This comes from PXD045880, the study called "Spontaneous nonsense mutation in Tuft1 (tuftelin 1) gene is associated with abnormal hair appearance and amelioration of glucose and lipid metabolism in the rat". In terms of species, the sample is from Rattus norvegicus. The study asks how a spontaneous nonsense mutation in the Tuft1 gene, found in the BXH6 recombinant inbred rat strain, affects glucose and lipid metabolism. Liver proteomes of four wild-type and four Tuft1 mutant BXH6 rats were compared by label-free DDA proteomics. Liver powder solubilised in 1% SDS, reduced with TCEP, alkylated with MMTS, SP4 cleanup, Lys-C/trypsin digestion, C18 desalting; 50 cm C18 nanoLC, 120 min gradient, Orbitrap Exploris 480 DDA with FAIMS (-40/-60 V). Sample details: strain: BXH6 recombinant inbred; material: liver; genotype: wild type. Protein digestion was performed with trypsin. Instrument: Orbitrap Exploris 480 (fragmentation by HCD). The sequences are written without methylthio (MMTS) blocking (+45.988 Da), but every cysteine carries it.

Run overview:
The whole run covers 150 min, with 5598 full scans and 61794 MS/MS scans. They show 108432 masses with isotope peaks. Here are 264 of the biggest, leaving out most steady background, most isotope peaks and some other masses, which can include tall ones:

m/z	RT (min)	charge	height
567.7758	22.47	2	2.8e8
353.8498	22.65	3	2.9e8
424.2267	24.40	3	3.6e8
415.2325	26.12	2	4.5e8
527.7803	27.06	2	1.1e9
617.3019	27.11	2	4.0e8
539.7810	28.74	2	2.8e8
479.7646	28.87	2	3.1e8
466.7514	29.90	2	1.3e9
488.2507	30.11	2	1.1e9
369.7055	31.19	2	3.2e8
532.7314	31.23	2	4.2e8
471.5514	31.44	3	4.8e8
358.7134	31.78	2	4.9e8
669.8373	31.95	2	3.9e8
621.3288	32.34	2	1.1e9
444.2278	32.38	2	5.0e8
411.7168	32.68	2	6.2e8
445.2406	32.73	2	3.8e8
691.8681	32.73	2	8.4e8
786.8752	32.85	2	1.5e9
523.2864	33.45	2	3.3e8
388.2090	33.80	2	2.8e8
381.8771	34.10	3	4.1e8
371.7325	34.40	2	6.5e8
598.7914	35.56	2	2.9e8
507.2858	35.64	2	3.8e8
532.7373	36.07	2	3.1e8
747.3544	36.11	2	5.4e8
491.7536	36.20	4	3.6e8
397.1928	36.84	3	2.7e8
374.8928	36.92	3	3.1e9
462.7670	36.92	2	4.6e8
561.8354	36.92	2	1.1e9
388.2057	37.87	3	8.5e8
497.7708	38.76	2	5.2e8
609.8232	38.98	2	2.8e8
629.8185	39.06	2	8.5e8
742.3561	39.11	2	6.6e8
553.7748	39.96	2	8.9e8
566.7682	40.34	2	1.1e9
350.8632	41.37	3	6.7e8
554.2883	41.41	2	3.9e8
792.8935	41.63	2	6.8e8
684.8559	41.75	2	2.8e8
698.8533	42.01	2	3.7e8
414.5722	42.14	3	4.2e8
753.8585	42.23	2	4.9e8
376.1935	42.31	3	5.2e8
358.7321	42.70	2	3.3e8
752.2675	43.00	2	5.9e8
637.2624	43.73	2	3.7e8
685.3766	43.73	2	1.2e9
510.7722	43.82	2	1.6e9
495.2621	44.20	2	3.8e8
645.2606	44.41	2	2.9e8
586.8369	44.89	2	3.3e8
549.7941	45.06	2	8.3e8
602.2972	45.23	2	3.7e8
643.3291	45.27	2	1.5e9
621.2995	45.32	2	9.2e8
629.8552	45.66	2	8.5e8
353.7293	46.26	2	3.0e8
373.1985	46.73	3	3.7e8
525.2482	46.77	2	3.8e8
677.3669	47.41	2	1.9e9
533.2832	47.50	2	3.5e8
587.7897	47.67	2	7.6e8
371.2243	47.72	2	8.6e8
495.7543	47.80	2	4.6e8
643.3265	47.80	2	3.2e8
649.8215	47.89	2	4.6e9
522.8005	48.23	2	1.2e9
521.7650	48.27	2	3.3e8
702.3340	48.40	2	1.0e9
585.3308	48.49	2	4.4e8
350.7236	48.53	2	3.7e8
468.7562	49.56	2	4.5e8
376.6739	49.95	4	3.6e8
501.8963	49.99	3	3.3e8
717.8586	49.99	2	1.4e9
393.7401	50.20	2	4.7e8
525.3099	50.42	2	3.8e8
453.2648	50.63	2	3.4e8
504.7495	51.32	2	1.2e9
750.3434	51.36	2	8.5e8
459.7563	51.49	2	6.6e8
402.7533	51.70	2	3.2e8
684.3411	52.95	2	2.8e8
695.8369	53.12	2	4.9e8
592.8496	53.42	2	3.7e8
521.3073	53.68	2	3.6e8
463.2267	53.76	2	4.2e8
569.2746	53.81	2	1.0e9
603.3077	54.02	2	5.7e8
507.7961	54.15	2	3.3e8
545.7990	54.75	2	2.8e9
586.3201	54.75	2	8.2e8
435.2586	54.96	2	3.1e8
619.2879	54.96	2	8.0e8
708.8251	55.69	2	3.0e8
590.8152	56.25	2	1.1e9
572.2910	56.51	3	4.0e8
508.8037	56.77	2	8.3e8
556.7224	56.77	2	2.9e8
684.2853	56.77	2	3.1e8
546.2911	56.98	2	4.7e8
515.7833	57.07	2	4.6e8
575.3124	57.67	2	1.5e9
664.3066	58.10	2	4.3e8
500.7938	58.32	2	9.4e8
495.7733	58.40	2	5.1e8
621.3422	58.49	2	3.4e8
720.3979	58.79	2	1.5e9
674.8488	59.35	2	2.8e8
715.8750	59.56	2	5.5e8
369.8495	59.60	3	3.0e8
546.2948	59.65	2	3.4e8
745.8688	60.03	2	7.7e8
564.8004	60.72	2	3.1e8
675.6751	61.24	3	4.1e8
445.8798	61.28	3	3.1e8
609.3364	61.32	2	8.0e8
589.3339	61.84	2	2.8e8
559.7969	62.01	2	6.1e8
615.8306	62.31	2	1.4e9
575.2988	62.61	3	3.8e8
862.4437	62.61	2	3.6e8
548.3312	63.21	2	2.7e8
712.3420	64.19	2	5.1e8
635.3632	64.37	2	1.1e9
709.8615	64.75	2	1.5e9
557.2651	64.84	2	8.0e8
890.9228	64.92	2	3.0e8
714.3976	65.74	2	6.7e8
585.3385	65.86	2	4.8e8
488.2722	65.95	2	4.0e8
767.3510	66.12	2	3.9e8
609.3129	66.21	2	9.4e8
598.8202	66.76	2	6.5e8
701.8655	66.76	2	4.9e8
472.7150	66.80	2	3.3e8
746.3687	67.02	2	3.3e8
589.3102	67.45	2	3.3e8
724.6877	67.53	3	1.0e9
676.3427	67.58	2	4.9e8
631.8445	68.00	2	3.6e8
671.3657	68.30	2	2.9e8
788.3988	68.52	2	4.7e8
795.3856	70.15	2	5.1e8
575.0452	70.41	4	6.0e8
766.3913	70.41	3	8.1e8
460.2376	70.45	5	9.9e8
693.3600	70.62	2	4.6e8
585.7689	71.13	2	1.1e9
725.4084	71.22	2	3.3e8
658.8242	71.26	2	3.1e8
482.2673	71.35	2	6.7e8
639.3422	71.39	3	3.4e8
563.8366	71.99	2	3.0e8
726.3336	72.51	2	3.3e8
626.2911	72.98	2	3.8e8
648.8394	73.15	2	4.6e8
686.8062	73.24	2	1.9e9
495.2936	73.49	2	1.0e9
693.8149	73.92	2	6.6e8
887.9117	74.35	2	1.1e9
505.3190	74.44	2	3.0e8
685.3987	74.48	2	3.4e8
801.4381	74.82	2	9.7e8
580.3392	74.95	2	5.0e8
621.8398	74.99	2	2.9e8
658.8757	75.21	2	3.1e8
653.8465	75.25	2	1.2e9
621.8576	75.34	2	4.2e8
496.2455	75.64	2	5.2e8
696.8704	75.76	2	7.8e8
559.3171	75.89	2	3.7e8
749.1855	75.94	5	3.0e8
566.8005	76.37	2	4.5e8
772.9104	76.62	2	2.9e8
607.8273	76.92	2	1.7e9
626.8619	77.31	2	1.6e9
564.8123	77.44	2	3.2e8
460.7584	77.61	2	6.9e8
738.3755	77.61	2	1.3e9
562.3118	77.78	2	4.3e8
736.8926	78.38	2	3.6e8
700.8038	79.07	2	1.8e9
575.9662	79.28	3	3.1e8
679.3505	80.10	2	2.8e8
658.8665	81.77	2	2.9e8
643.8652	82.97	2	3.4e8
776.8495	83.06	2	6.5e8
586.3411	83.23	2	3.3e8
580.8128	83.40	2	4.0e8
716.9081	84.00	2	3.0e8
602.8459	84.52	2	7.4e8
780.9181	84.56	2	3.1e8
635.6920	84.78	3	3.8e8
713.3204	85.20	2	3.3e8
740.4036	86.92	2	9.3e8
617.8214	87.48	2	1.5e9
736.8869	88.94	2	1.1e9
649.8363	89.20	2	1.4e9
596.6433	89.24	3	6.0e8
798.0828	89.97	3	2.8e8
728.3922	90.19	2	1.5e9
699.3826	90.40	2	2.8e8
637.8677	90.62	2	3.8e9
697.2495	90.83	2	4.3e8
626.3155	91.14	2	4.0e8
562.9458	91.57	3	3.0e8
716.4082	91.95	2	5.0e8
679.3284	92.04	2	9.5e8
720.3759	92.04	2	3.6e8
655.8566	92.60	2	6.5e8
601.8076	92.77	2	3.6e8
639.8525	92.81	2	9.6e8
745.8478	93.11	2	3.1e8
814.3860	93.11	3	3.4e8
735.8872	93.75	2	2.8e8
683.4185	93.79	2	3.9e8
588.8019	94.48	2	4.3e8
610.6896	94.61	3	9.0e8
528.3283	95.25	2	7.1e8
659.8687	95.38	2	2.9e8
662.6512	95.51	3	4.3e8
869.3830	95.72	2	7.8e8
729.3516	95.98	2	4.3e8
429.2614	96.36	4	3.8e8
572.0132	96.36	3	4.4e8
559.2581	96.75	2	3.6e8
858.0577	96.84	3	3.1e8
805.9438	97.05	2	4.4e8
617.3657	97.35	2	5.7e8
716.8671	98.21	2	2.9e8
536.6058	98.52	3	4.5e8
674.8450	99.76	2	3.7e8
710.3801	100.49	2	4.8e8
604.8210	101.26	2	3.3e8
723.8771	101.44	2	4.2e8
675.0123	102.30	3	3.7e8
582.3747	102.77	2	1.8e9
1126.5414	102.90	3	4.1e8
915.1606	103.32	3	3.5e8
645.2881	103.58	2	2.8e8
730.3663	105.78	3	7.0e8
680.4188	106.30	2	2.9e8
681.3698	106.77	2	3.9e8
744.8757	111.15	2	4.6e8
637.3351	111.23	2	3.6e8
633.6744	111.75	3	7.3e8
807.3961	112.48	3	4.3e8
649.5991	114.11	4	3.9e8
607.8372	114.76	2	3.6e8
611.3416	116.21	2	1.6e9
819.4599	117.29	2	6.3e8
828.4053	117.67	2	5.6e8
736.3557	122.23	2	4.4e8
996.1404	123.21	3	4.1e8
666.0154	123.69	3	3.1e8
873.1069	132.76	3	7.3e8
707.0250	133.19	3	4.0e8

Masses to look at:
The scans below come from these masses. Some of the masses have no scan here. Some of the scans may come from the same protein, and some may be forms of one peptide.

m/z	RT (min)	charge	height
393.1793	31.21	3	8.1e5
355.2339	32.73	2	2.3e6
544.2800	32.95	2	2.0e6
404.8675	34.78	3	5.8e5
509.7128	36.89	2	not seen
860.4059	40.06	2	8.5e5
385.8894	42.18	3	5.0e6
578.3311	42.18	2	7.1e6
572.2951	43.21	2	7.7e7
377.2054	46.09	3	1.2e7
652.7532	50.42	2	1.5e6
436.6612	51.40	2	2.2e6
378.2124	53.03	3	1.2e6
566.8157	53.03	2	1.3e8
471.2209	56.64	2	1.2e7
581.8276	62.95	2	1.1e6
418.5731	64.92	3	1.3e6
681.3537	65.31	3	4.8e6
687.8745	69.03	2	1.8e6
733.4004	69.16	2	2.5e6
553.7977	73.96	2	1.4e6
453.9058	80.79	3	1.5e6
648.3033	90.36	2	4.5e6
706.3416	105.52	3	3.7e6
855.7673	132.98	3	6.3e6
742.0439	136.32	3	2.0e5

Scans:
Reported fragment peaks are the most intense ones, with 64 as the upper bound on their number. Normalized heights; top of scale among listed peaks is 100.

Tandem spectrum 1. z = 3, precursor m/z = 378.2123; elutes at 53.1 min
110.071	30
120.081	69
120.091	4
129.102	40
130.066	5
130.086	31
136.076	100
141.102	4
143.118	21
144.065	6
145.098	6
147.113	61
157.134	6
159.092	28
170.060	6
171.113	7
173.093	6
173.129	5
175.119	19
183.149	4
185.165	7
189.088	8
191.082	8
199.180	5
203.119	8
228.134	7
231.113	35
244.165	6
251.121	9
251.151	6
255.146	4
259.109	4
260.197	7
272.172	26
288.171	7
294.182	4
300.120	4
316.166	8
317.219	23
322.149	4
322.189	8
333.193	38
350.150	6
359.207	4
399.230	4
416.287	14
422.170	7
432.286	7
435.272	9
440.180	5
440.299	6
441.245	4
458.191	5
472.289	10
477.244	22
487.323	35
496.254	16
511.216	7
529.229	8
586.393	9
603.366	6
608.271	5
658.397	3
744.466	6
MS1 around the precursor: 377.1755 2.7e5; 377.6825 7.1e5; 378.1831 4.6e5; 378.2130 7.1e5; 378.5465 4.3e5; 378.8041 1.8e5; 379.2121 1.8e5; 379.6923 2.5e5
Leading candidate: DTTASAVAVGLK (99%)
From: Trifunctional enzyme subunit alpha, mitochondrial (Hadha, Q64428)
Annotation: 147.113 y1; 129.102 y1-H2O; 487.323 y5; 130.086 y1-NH3; 317.219 y3; 416.287 y4; 586.393 y6; 189.088 a2; 529.229 b6-H2O; 228.134 internal-AVG; 260.197 y2; 244.165 y5 2+; 744.466 y8; 458.191 b5-H2O; 300.120 b3-H2O

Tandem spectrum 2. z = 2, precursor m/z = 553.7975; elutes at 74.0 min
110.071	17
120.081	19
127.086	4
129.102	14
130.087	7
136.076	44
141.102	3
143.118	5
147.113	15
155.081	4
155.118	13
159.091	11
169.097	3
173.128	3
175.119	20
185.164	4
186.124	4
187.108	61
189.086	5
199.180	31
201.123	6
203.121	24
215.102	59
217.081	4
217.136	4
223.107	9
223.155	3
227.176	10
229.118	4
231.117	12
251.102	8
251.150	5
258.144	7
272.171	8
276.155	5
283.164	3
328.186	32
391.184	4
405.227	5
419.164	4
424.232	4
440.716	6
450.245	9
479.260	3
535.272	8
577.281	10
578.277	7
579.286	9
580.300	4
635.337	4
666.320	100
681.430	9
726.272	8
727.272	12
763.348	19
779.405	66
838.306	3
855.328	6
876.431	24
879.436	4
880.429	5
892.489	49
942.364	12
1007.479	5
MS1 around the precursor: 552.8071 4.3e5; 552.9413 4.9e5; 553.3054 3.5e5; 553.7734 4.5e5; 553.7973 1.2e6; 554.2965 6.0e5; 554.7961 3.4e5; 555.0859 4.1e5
Leading candidate: DVLISEFQR (99%)
From: Protein ILRUN (Ilrun, A0A8J8XEJ8)
Annotation: 666.320 y5; 779.405 y6; 187.108 a2; 215.102 b2; 892.489 y7; 328.186 b3; 199.180 internal-LI-CO; 175.119 y1; 120.081 Imm-F; 227.176 internal-LI; 579.286 y4; 450.245 y3; 201.123 internal-IS; 189.086 internal-SE-CO; 217.081 internal-SE; 173.128 internal-IS-CO

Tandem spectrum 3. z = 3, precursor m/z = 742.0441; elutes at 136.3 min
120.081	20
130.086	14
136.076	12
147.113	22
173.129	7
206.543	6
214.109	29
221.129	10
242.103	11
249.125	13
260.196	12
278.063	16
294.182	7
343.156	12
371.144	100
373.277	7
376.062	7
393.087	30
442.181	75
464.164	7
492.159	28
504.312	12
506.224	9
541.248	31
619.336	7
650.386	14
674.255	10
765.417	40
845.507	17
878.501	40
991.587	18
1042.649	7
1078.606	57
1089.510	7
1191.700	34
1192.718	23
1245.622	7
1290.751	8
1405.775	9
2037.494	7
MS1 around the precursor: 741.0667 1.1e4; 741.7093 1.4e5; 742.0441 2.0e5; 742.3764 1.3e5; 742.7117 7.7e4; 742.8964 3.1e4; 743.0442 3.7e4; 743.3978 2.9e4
Leading candidate: ELEAVCQDVLSLLDNYLIK (99%)
From: 14-3-3 protein gamma (Ywhag, P61983)
Annotation: 1078.606 y9; 765.417 y6; 878.501 y7; 1191.700 y10; 393.087 internal-CQD; 492.159 internal-VCQD; 147.113 y1; 991.587 y8; 650.386 y5; 130.086 y1-NH3; 260.196 y2; 136.076 Imm-Y; 1405.775 y12; 506.224 internal-LDNY; 1290.751 y11; 373.277 y3

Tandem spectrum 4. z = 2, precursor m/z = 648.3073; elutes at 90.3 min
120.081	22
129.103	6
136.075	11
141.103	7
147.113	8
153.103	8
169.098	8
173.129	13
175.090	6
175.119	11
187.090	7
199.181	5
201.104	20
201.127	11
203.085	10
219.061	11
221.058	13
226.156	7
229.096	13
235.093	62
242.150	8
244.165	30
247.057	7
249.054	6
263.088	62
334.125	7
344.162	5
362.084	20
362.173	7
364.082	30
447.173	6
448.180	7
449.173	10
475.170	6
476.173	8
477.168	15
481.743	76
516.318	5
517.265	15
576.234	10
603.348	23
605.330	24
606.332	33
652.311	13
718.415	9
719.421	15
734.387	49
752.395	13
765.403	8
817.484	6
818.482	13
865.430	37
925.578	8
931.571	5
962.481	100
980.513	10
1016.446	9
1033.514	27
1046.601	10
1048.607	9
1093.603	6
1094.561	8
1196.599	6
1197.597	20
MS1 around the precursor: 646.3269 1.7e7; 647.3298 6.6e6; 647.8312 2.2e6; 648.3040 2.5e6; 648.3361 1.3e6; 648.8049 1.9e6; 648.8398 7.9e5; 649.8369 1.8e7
Leading candidate: CLAPMMSEVIR (99%)
From: Trifunctional enzyme subunit alpha, mitochondrial (Hadha, Q64428)
Annotation: 962.481 y8; 481.743 y8 2+; 263.088 b2; 235.093 a2; 734.387 y6; 865.430 y7; 1033.514 y9; 603.348 y5; 517.265 y9 2+; 175.119 y1; 169.098 internal-AP; 141.103 internal-AP-CO; 334.125 b3; 447.173 internal-PMMS; 516.318 y4

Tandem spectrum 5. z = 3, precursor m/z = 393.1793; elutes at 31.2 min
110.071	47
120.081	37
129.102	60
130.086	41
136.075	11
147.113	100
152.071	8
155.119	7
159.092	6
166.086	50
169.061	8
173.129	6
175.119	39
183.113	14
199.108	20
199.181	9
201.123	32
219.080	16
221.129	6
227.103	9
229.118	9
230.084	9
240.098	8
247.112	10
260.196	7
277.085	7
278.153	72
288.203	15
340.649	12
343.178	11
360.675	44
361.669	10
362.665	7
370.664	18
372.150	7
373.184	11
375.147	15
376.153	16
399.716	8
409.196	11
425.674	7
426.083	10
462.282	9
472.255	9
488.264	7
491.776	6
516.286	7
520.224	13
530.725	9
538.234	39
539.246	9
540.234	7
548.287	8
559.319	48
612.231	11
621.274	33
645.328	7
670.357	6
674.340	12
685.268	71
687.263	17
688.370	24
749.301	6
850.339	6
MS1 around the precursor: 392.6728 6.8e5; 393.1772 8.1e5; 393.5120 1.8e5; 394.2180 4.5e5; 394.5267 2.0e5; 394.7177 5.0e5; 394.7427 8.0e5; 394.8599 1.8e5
Leading candidate: VEVTHCGQMK (99%)
From: Protein argonaute-1 (Ago1, A0A8I5Y871)
Annotation: 147.113 y1; 278.153 y2; 129.102 y1-H2O; 110.071 Imm-H; 130.086 y1-NH3; 201.123 a2; 375.147 y6 2+; 612.231 y5; 229.118 b2; 530.725 y9-H2O 2+; 548.287 b5-H2O; 425.674 y7 2+; 850.339 y7

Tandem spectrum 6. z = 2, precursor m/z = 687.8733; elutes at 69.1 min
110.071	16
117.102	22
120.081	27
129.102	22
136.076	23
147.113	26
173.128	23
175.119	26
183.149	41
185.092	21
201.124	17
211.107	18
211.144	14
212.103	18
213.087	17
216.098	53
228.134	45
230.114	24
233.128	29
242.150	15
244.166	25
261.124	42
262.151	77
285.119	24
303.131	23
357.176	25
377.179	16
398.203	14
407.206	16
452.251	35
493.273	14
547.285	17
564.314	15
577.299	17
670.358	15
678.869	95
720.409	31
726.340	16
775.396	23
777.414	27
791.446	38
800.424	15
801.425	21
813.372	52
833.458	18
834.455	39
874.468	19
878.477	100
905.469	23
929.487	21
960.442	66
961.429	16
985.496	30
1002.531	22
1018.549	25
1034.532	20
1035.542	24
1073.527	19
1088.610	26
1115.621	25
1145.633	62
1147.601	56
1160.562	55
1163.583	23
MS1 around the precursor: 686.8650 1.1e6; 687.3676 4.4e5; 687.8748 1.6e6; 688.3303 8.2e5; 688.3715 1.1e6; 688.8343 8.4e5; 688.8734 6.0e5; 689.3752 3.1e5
Leading candidate: VQELQSLGFEPK (90%)
From: RBR-type E3 ubiquitin transferase (Rnf31, E9PU29)
Annotation: 678.869 p-H2O 2+; 1147.601 y10; 228.134 b2; 452.251 b4-H2O; 985.496 b9-NH3; 120.081 Imm-F; 777.414 y7; 147.113 y1; 1018.549 y9; 244.166 y2; 357.176 b3; 905.469 y8; 129.102 y1-H2O; 1002.531 b9; 211.107 b2-NH3; 577.299 y5
Probable co-eluting peptide: QTGPISATLVMTR (2+, m/z 687.87): 175.119 y1; 230.114 b2; 407.206 y3; 720.409 y6; 791.446 y7; 878.477 y8; 1088.610 y10; 1145.633 y11

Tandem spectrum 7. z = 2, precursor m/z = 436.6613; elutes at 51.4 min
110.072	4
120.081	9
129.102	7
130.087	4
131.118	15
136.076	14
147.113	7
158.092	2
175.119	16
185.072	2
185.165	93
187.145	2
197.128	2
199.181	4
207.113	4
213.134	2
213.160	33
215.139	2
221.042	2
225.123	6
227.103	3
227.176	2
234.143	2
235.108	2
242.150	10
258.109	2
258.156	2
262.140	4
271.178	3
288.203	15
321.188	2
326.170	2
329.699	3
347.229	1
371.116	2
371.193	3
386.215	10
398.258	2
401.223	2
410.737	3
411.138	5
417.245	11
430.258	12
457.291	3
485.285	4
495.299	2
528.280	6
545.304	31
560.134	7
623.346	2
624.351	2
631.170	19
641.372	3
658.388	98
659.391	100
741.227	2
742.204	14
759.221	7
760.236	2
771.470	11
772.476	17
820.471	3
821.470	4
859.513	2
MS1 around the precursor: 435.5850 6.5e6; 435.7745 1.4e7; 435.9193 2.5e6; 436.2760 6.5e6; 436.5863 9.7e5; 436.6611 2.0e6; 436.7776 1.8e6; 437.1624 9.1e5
Leading candidate: LQACCDK (90%)
Annotation: 631.170 y5; 742.204 y6-NH3; 242.150 b2; 129.102 y1-H2O; 147.113 y1; 560.134 y4; 759.221 y6; 225.123 b2-NH3; 411.138 y3; 130.087 y1-NH3; 262.140 y2; 371.116 y6-H2O 2+

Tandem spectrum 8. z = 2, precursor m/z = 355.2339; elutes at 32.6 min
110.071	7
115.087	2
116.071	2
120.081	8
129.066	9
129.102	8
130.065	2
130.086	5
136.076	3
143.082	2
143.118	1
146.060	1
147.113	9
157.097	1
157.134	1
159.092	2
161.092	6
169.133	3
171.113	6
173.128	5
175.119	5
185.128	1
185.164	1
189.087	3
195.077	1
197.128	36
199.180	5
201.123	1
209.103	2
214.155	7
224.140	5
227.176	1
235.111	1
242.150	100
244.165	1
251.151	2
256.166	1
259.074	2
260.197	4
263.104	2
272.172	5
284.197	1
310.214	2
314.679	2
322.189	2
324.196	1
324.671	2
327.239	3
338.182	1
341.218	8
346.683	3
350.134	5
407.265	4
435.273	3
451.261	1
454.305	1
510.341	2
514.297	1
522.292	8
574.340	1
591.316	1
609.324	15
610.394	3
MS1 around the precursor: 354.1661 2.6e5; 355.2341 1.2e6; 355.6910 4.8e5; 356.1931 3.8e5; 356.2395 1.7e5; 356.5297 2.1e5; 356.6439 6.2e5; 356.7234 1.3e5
Leading candidate: VGVIPPK (90%)
From: Ubiquitin carboxyl-terminal hydrolase 12 (Usp12, D0RB01) (or a close relative)
Annotation: 147.113 y1; 341.218 y3; 129.102 a2; 130.086 y1-NH3; 610.394 y6; 454.305 y4; 244.165 y2; 256.166 b3; 324.196 y3-NH3; 157.097 b2

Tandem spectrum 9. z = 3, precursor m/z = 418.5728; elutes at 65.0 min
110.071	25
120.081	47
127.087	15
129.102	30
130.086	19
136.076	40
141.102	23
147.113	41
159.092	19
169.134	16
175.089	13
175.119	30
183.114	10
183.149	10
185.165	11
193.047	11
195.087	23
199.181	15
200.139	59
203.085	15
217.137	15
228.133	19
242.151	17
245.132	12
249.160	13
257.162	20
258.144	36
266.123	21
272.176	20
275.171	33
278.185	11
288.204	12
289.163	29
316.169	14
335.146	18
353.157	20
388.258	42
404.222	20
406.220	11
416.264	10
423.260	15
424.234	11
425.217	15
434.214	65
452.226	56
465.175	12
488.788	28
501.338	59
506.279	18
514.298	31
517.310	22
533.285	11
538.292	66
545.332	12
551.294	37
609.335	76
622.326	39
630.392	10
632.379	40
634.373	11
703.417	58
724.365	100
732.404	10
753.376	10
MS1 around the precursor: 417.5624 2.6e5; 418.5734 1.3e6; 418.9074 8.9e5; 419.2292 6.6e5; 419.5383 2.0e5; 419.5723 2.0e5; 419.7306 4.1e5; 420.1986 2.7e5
Leading candidate: GHASVVAMLLQK (99%)
From: 60 kDa lysophospholipase (Aspg, O88202)
Annotation: 434.214 b5-H2O; 501.338 y4; 703.417 y6; 452.226 b5; 388.258 y3; 147.113 y1; 632.379 y5; 622.326 b7; 551.294 b6; 258.144 y2-NH3; 275.171 y2; 129.102 y1-H2O; 110.071 Imm-H; 195.087 b2; 266.123 b3; 353.157 b4; 257.162 y2-H2O; 130.086 y1-NH3; 335.146 b4-H2O; 316.169 internal-AML; 533.285 b6-H2O; 753.376 b8

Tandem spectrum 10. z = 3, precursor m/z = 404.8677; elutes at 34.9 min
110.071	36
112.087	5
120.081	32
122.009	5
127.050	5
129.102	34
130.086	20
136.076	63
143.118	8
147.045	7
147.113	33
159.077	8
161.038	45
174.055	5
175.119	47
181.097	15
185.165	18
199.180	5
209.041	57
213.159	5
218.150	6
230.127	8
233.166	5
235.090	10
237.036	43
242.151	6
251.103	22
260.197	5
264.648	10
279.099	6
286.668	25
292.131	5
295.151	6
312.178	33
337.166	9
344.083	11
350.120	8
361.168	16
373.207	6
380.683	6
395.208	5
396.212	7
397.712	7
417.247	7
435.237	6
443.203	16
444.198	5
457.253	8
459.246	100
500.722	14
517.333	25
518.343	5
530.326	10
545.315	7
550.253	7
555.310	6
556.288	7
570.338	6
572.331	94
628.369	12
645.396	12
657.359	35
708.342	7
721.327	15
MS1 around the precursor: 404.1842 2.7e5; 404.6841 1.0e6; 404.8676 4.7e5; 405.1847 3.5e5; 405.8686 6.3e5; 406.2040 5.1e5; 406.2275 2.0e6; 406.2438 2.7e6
Leading candidate: IVCGHPEGGGLK (99%)
From: P-type phospholipid transporter (Abca1, A0A8I5ZLK5)
Annotation: 110.071 Imm-H; 657.359 y7; 129.102 y1-H2O; 147.113 y1; 130.086 y1-NH3; 185.165 a2; 500.722 y10 2+; 550.253 y11 2+; 397.712 y8 2+; 213.159 b2; 260.197 y2

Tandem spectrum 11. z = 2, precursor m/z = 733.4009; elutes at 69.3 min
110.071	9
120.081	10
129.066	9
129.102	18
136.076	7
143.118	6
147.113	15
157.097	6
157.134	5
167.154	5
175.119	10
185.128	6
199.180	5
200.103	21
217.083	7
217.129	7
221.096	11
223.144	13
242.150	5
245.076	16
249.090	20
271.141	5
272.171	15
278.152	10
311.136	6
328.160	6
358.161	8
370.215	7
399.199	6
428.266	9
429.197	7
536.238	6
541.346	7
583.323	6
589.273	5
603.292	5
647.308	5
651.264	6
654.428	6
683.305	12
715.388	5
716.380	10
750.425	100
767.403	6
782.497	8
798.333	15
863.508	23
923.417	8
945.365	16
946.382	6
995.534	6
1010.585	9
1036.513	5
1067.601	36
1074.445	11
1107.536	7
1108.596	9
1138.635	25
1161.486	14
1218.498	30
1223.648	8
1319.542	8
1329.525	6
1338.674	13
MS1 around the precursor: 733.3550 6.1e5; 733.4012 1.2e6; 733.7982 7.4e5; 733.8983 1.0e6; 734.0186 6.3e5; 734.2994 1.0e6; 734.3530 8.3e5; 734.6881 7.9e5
Leading candidate: GAAQAGFLPGPAGVPR (99%)
From: Exocyst complex component 8 (Exoc8, O54924)
Annotation: 750.425 y8; 1067.601 y11; 1138.635 y12; 863.508 y9; 200.103 b3; 129.102 internal-GV-CO; 272.171 y2; 716.380 b8; 175.119 y1; 120.081 Imm-F; 1010.585 y10; 428.266 y4; 129.066 b2; 157.097 internal-GV; 311.136 b4-NH3; 328.160 b4; 399.199 b5; 603.292 b7; 271.141 internal-AAQ
Probable co-eluting peptide: M(ox)TGSEFDFEEMK (2+, m/z 733.80): 147.113 y1; 249.090 b2; 278.152 y2; 536.238 y4; 683.305 y5; 798.333 y6; 1074.445 y8; 1218.498 y10; 1319.542 y11

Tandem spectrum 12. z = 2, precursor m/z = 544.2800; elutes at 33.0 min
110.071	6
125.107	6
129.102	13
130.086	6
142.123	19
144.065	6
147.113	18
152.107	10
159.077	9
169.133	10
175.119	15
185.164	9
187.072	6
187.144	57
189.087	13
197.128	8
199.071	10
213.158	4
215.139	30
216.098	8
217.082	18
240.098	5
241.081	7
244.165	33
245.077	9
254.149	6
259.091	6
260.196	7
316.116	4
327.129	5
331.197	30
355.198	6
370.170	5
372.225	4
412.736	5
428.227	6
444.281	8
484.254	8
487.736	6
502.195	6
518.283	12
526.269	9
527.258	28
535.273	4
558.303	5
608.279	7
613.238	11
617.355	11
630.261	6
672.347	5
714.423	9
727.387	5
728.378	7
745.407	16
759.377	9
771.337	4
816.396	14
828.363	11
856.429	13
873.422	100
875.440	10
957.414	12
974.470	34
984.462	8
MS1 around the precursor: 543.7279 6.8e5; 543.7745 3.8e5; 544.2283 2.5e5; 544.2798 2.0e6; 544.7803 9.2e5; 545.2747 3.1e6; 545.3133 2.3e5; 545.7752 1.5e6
Leading candidate: LTGGSNWQPK (99%)
From: Phosphatidylinositol-binding clathrin assembly protein (Picalm, O55012)
Annotation: 873.422 y8; 187.144 a2; 974.470 y9; 244.165 y2; 215.139 b2; 147.113 y1; 816.396 y7; 129.102 y1-H2O; 159.077 internal-TG; 759.377 y6; 216.098 internal-TGG; 197.128 b2-H2O; 130.086 y1-NH3; 487.736 y9 2+; 355.198 y3-NH3; 254.149 b3-H2O; 558.303 y4; 672.347 y5; 372.225 y3; 535.273 p-H2O 2+

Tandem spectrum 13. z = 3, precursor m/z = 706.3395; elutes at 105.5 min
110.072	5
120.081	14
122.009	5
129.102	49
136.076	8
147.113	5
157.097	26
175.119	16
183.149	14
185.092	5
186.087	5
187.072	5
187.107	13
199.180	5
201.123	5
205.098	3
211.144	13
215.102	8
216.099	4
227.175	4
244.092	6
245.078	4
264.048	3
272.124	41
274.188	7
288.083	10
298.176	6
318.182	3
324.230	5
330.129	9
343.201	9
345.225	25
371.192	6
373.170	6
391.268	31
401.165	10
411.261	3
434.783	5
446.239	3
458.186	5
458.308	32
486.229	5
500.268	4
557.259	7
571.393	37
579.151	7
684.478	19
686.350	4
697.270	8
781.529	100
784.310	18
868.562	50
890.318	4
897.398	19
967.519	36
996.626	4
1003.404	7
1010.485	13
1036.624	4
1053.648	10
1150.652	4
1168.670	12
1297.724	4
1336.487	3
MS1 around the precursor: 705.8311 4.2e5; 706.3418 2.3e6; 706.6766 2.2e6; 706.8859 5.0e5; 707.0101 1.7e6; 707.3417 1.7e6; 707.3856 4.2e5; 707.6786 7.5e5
Leading candidate: GVDVDACNEDGQSPLLLAVR (99%)
From: 60 kDa lysophospholipase (Aspg, O88202)
Annotation: 781.529 y7; 868.562 y8; 129.102 a2; 272.124 b3; 571.393 y5; 458.308 y4; 391.268 y7 2+; 157.097 b2; 345.225 y3; 684.478 y6; 175.119 y1; 183.149 internal-PL-CO; 187.107 internal-VD-CO; 211.144 internal-PL; 1168.670 y11; 1053.648 y10; 401.165 internal-DVDA; 343.201 a4; 330.129 internal-DVD; 215.102 internal-VD; 274.188 y2; 557.259 b6; 371.192 b4; 298.176 internal-SPL; 244.092 internal-NE; 186.087 internal-GQ; 185.092 internal-SP; 434.783 y8 2+; 199.180 internal-LL-CO; 187.072 internal-DA; 324.230 internal-PLL; 227.175 internal-LL; 996.626 y9; 216.099 internal-QS; 1036.624 y10-NH3; 1297.724 y12; 1150.652 y11-H2O; 245.078 internal-ED; 411.261 internal-SPLL; 1336.487 b13; 264.048 internal-CN

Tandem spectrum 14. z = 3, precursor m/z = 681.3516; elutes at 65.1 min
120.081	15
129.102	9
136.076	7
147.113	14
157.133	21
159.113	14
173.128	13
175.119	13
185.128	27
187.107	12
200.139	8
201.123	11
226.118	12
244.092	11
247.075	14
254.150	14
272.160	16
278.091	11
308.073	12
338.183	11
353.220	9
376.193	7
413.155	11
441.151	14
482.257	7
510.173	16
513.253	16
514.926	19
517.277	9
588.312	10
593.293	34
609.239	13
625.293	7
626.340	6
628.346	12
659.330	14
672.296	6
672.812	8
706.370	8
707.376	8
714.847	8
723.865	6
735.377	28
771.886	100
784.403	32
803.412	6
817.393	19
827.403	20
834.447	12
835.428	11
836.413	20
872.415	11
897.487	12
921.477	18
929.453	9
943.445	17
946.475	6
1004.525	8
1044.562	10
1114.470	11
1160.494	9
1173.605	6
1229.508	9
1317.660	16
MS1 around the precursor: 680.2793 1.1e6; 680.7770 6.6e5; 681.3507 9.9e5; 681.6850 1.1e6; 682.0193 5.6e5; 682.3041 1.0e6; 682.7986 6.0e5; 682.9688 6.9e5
Leading candidate: LASVEPQGSEFLGTIHNSR (99%)
From: Basal cell adhesion molecule (Bcam, Q9ESS6)
Annotation: 771.886 y14 2+; 784.403 y7; 185.128 b2; 157.133 a2; 836.413 y15 2+; 827.403 y15-H2O 2+; 272.160 b3; 513.253 y4; 1317.660 y12; 120.081 Imm-F; 254.150 b3-H2O; 659.330 y12 2+; 159.113 internal-SV-CO; 175.119 y1; 187.107 internal-SV; 897.487 y8; 226.118 internal-PQ; 1044.562 y9; 353.220 b4-H2O; 929.453 y17 2+; 714.847 y13-NH3 2+; 707.376 b7-H2O; 482.257 b5-H2O; 376.193 y3; 1173.605 y10; 626.340 y5

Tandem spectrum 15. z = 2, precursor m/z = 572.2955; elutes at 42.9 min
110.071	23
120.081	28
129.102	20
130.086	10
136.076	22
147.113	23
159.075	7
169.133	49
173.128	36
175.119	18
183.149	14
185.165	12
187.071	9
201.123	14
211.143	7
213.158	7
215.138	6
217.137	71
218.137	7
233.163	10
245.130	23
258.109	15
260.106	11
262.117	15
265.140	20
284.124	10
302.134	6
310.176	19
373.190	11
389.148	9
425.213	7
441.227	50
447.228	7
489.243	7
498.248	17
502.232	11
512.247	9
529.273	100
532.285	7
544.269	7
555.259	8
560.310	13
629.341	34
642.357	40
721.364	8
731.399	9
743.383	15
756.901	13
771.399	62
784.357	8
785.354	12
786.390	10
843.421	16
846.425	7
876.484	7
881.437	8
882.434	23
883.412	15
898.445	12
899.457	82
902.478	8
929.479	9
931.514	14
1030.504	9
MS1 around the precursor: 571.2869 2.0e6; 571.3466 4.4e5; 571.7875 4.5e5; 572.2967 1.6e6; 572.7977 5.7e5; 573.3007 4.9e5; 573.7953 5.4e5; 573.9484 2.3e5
Leading candidate: VDSVNPPYPR (90%)
From: Aa1018 (Vtn, Q7TQ11)
Annotation: 629.341 y5; 136.076 Imm-Y; 175.119 y1; 743.383 y6; 284.124 b3-H2O; 929.479 y8; 532.285 y4; 302.134 b3

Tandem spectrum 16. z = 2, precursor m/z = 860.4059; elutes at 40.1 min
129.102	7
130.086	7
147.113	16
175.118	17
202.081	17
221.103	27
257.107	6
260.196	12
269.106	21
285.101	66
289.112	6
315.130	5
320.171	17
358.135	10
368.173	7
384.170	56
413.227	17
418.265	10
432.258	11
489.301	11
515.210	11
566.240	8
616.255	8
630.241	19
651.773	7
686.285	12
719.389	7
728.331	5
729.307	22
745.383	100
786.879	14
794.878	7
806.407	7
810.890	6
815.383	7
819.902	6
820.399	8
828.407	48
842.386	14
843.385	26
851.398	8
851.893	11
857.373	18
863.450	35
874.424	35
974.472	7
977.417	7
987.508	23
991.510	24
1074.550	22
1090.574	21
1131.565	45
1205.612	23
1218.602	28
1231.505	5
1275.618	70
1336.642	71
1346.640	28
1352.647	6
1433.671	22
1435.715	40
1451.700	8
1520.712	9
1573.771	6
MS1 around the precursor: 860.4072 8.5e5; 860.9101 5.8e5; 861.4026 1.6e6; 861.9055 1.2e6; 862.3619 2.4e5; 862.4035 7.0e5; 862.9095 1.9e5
Leading candidate: M(ox)HVMDVQGSTEASAIK (99%)
From: Protein disulfide-isomerase A4 (Pdia4, P38659)
Annotation: 1336.642 y13; 285.101 b2; 384.170 b3; 828.407 p-CH4SO 2+; 1435.715 y14; 863.450 y9; 221.103 b2-CH4SO; 991.510 y10; 1205.612 y12; 729.307 b6; 1090.574 y11; 630.241 b5; 857.373 b7; 320.171 b3-CH4SO; 147.113 y1; 786.879 y15 2+; 260.196 y2; 686.285 b13-H2O 2+; 489.301 y5; 515.210 b4; 851.893 p-NH3 2+; 418.265 y4; 851.398 p-H2O 2+; 616.255 b11 2+; 566.240 b5-CH4SO; 974.472 y10-NH3; 130.086 y1-NH3; 651.773 b12 2+; 368.173 internal-HVM; 719.389 y7; 129.102 y1-H2O; 257.107 a2; 1231.505 b11

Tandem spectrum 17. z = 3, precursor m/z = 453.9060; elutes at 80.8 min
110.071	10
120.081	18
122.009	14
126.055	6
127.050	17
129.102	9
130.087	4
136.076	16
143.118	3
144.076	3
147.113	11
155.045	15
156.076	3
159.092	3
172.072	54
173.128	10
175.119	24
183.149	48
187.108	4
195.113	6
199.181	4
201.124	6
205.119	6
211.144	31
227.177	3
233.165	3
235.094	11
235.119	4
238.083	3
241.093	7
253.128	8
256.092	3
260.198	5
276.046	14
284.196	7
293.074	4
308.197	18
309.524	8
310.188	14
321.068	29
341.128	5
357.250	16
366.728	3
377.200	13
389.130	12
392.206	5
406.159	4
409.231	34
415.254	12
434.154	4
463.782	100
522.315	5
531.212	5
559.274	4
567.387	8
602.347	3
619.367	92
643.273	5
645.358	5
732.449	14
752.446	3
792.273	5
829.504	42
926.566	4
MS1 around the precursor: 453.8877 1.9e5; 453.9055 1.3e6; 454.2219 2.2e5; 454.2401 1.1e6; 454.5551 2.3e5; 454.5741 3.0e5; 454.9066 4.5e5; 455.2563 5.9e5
Leading candidate: GNCLPPLPLPHR (99%)
From: Large ribosomal subunit protein bL17m (Mrpl17, Q6PDW6)
Annotation: 463.782 y8 2+; 619.367 y5; 172.072 b2; 183.149 internal-LP-CO; 829.504 y7; 409.231 y3; 211.144 internal-LP; 321.068 b3; 175.119 y1; 308.197 internal-LPP; 155.045 b2-NH3; 732.449 y6; 310.188 y5 2+; 415.254 y7 2+; 110.071 Imm-H; 195.113 internal-PP; 205.119 y3 2+; 522.315 y4; 392.206 y3-NH3; 235.119 internal-PH; 434.154 b4; 406.159 a4; 926.566 y8; 293.074 a3; 366.728 y6 2+; 144.076 a2; 602.347 y5-NH3

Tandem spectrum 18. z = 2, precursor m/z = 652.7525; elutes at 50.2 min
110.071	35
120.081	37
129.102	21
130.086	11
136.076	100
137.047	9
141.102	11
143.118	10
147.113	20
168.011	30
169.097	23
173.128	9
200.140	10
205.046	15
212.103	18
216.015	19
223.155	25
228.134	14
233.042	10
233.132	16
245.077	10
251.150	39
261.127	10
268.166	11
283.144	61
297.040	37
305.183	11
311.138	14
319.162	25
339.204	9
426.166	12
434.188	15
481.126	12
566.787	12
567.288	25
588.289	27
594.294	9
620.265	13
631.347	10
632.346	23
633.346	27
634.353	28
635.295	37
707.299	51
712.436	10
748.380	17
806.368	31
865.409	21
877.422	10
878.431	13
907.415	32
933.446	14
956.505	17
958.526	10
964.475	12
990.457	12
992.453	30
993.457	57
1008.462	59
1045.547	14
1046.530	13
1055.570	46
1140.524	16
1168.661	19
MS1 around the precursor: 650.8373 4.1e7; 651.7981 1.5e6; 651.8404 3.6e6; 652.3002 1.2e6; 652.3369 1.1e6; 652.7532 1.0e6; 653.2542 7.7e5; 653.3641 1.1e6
Leading candidate: CM(ox)TTVSWDGDK (99%)
From: Retinol-binding protein 1 (Rbp1, P02696)
Annotation: 1008.462 y9; 707.299 y6; 297.040 b2; 907.415 y8; 806.368 y7; 319.162 y3; 129.102 y1-H2O; 147.113 y1; 434.188 y4; 620.265 y5; 481.126 b4-H2O; 990.457 y9-H2O; 130.086 y1-NH3; 233.042 b2-CH4SO
Probable co-eluting peptide: YFDEISQDTGK (2+, m/z 651.80): 305.183 y3; 311.138 b2; 426.166 b3; 635.295 y6; 748.380 y7; 877.422 y8; 992.453 y9

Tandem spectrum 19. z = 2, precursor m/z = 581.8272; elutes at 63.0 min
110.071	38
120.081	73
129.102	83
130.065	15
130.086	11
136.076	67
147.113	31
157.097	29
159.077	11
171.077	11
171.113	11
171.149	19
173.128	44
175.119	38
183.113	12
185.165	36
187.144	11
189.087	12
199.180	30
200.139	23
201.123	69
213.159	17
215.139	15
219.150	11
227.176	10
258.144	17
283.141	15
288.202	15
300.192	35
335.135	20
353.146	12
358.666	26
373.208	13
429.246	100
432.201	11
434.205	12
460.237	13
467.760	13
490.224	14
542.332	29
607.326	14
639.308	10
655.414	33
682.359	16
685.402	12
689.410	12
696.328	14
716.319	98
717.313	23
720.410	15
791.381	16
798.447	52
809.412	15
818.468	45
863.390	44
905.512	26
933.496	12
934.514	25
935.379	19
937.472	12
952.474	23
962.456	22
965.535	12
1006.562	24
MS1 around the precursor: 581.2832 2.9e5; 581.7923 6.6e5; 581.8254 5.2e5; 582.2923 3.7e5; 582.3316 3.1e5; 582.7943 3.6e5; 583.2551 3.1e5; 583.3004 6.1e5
Leading candidate: GVTSYLLPGQK (99%)
From: Constitutive coactivator of peroxisome proliferator-activated receptor gamma (Fam120b, A0A0G2K8J8)
Annotation: 429.246 y4; 129.102 a2; 136.076 Imm-Y; 818.468 y7; 655.414 y6; 147.113 y1; 542.332 y5; 157.097 b2; 905.512 y8; 1006.562 y9; 258.144 b3; 283.141 internal-PGQ; 490.224 b5-H2O; 130.086 y1-NH3

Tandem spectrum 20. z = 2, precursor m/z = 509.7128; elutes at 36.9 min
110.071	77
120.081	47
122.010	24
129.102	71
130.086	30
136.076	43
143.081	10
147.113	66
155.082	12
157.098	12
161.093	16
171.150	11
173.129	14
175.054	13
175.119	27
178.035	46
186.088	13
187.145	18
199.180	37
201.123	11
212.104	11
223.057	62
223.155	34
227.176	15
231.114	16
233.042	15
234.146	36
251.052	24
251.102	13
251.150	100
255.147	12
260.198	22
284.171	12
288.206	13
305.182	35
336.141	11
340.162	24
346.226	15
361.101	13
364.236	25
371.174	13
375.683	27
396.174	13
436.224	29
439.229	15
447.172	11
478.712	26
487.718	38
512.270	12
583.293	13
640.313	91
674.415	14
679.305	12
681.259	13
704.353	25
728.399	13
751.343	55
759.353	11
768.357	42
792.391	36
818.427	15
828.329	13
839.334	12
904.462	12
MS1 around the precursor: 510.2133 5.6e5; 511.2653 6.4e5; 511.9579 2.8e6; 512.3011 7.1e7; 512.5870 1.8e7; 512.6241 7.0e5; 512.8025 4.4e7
Leading candidate: CTQGFMASK (99%)
From: Aa1018 (Vtn, Q7TQ11)
Annotation: 640.313 y6; 129.102 y1-H2O; 147.113 y1; 223.057 a2; 751.343 y7-NH3; 120.081 Imm-F; 234.146 y2; 305.182 y3; 130.086 y1-NH3; 436.224 y4; 375.683 y7-H2O 2+; 251.052 b2; 122.010 a1; 233.042 b2-H2O; 361.101 b3-H2O; 583.293 y5

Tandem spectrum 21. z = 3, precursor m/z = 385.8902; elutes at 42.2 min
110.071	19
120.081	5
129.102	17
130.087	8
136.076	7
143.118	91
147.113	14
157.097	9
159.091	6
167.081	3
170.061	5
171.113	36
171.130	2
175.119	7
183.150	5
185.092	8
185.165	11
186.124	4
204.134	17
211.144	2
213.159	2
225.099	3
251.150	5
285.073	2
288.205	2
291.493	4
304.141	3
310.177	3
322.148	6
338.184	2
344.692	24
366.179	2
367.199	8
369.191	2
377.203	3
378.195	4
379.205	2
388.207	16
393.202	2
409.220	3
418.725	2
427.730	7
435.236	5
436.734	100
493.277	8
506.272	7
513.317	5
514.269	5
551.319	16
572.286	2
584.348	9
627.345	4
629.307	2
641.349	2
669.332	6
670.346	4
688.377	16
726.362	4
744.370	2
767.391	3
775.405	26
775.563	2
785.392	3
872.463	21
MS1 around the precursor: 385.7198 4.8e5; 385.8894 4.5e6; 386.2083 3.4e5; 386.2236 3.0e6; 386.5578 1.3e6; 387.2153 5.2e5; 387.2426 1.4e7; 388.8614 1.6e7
Leading candidate: AVIPSHLAYGK (99%)
From: peptidylprolyl isomerase (Fkbp11, A6KCA2)
Annotation: 436.734 y8 2+; 143.118 a2; 171.113 b2; 775.405 y7; 344.692 y6 2+; 872.463 y8; 110.071 Imm-H; 129.102 y1-H2O; 204.134 y2; 551.319 y5; 388.207 y7 2+; 688.377 y6; 147.113 y1; 185.165 internal-VI-CO; 157.097 internal-PS-CO; 130.087 y1-NH3; 493.277 y9 2+; 367.199 y3; 185.092 internal-PS; 136.076 Imm-Y; 427.730 y8-H2O 2+; 506.272 internal-PSHLA; 669.332 internal-PSHLAY; 322.148 internal-PSH; 183.150 internal-IP-CO; 435.236 internal-IPSH; 251.150 internal-HL; 186.124 y2-H2O; 291.493 y8 3+; 409.220 internal-SHLA; 304.141 internal-PSH-H2O; 225.099 internal-SH; 167.081 internal-PS-H2O; 213.159 internal-VI; 211.144 internal-IP; 338.184 internal-SHL; 379.205 y7-H2O 2+

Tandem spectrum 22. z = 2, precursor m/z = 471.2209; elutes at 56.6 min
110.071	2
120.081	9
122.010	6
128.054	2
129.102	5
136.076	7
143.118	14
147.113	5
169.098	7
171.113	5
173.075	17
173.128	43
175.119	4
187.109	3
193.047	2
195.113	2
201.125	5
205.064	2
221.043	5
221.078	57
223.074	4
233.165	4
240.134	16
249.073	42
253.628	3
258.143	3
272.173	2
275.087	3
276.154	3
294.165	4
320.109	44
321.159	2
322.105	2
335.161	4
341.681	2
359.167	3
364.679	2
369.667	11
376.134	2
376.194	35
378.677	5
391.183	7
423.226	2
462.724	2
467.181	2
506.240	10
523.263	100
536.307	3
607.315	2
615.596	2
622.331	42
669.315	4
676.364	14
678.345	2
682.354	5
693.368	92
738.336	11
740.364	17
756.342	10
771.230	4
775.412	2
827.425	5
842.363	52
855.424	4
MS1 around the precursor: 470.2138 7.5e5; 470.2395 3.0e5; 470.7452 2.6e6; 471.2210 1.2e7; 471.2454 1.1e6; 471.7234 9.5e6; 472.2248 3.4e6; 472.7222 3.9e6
Leading candidate: VCAVFGGSR (99%)
From: 3-oxoacyl-[acyl-carrier-protein] reductase (Cbr4, Q7TS56)
Annotation: 523.263 y5; 693.368 y7; 221.078 a2; 842.363 y8; 320.109 b3; 622.331 y6; 249.073 b2; 376.194 y4; 143.118 internal-AV-CO; 506.240 y5-NH3; 120.081 Imm-F; 171.113 internal-AV; 221.043 internal-CA; 175.119 y1; 359.167 y4-NH3; 467.181 internal-CAVF; 193.047 internal-CA-CO
Probable co-eluting peptide: SLGM(ox)IFEK (2+, m/z 470.74): 147.113 y1; 201.125 b2; 258.143 b3; 276.154 y2; 423.226 y3; 536.307 y4; 740.364 y6

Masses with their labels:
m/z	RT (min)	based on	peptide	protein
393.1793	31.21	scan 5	VEVTHCGQMK	Ago1
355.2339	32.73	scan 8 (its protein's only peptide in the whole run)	VGVIPPK	Usp12 (or a close relative) (rests on one peptide)
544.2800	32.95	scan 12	LTGGSNWQPK	Picalm
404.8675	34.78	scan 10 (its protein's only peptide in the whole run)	IVCGHPEGGGLK	Abca1 (rests on one peptide)
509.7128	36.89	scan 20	CTQGFMASK	Vtn
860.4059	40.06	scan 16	M(ox)HVMDVQGSTEASAIK	Pdia4
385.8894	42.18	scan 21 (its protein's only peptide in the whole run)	AVIPSHLAYGK	Fkbp11 (rests on one peptide)
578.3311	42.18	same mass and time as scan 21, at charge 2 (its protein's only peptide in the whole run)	AVIPSHLAYGK	Fkbp11 (rests on one peptide)
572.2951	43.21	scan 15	VDSVNPPYPR	Vtn
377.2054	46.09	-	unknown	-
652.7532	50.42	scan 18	CM(ox)TTVSWDGDK	Rbp1
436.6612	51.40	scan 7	LQACCDK	-
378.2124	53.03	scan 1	DTTASAVAVGLK	Hadha
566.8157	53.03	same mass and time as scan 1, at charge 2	DTTASAVAVGLK	Hadha
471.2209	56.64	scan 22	VCAVFGGSR	Cbr4
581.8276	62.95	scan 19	GVTSYLLPGQK	Fam120b
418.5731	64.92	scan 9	GHASVVAMLLQK	Aspg
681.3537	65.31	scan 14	LASVEPQGSEFLGTIHNSR	Bcam
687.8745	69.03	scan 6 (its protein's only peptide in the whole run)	VQELQSLGFEPK	Rnf31 (rests on one peptide)
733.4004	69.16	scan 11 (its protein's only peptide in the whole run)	GAAQAGFLPGPAGVPR	Exoc8 (rests on one peptide)
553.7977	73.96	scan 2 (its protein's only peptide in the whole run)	DVLISEFQR	Ilrun (rests on one peptide)
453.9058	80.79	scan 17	GNCLPPLPLPHR	Mrpl17
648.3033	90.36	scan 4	CLAPMMSEVIR	Hadha
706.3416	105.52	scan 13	GVDVDACNEDGQSPLLLAVR	Aspg
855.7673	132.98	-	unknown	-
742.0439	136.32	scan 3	ELEAVCQDVLSLLDNYLIK	Ywhag

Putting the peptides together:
- Scans 1 and 4: 2 peptides of Trifunctional enzyme subunit alpha, mitochondrial (Hadha, Q64428). These scans cover residues 520-531 and 550-560 of its 763 residues.
- Scans 9 and 13: 2 peptides of 60 kDa lysophospholipase (Aspg, O88202). These scans cover residues 442-473 of its 564 residues.
- Scans 15 and 20: 2 peptides of Aa1018 (Vtn, Q7TQ11). These scans cover residues 28-36 and 467-476 of its 490 residues.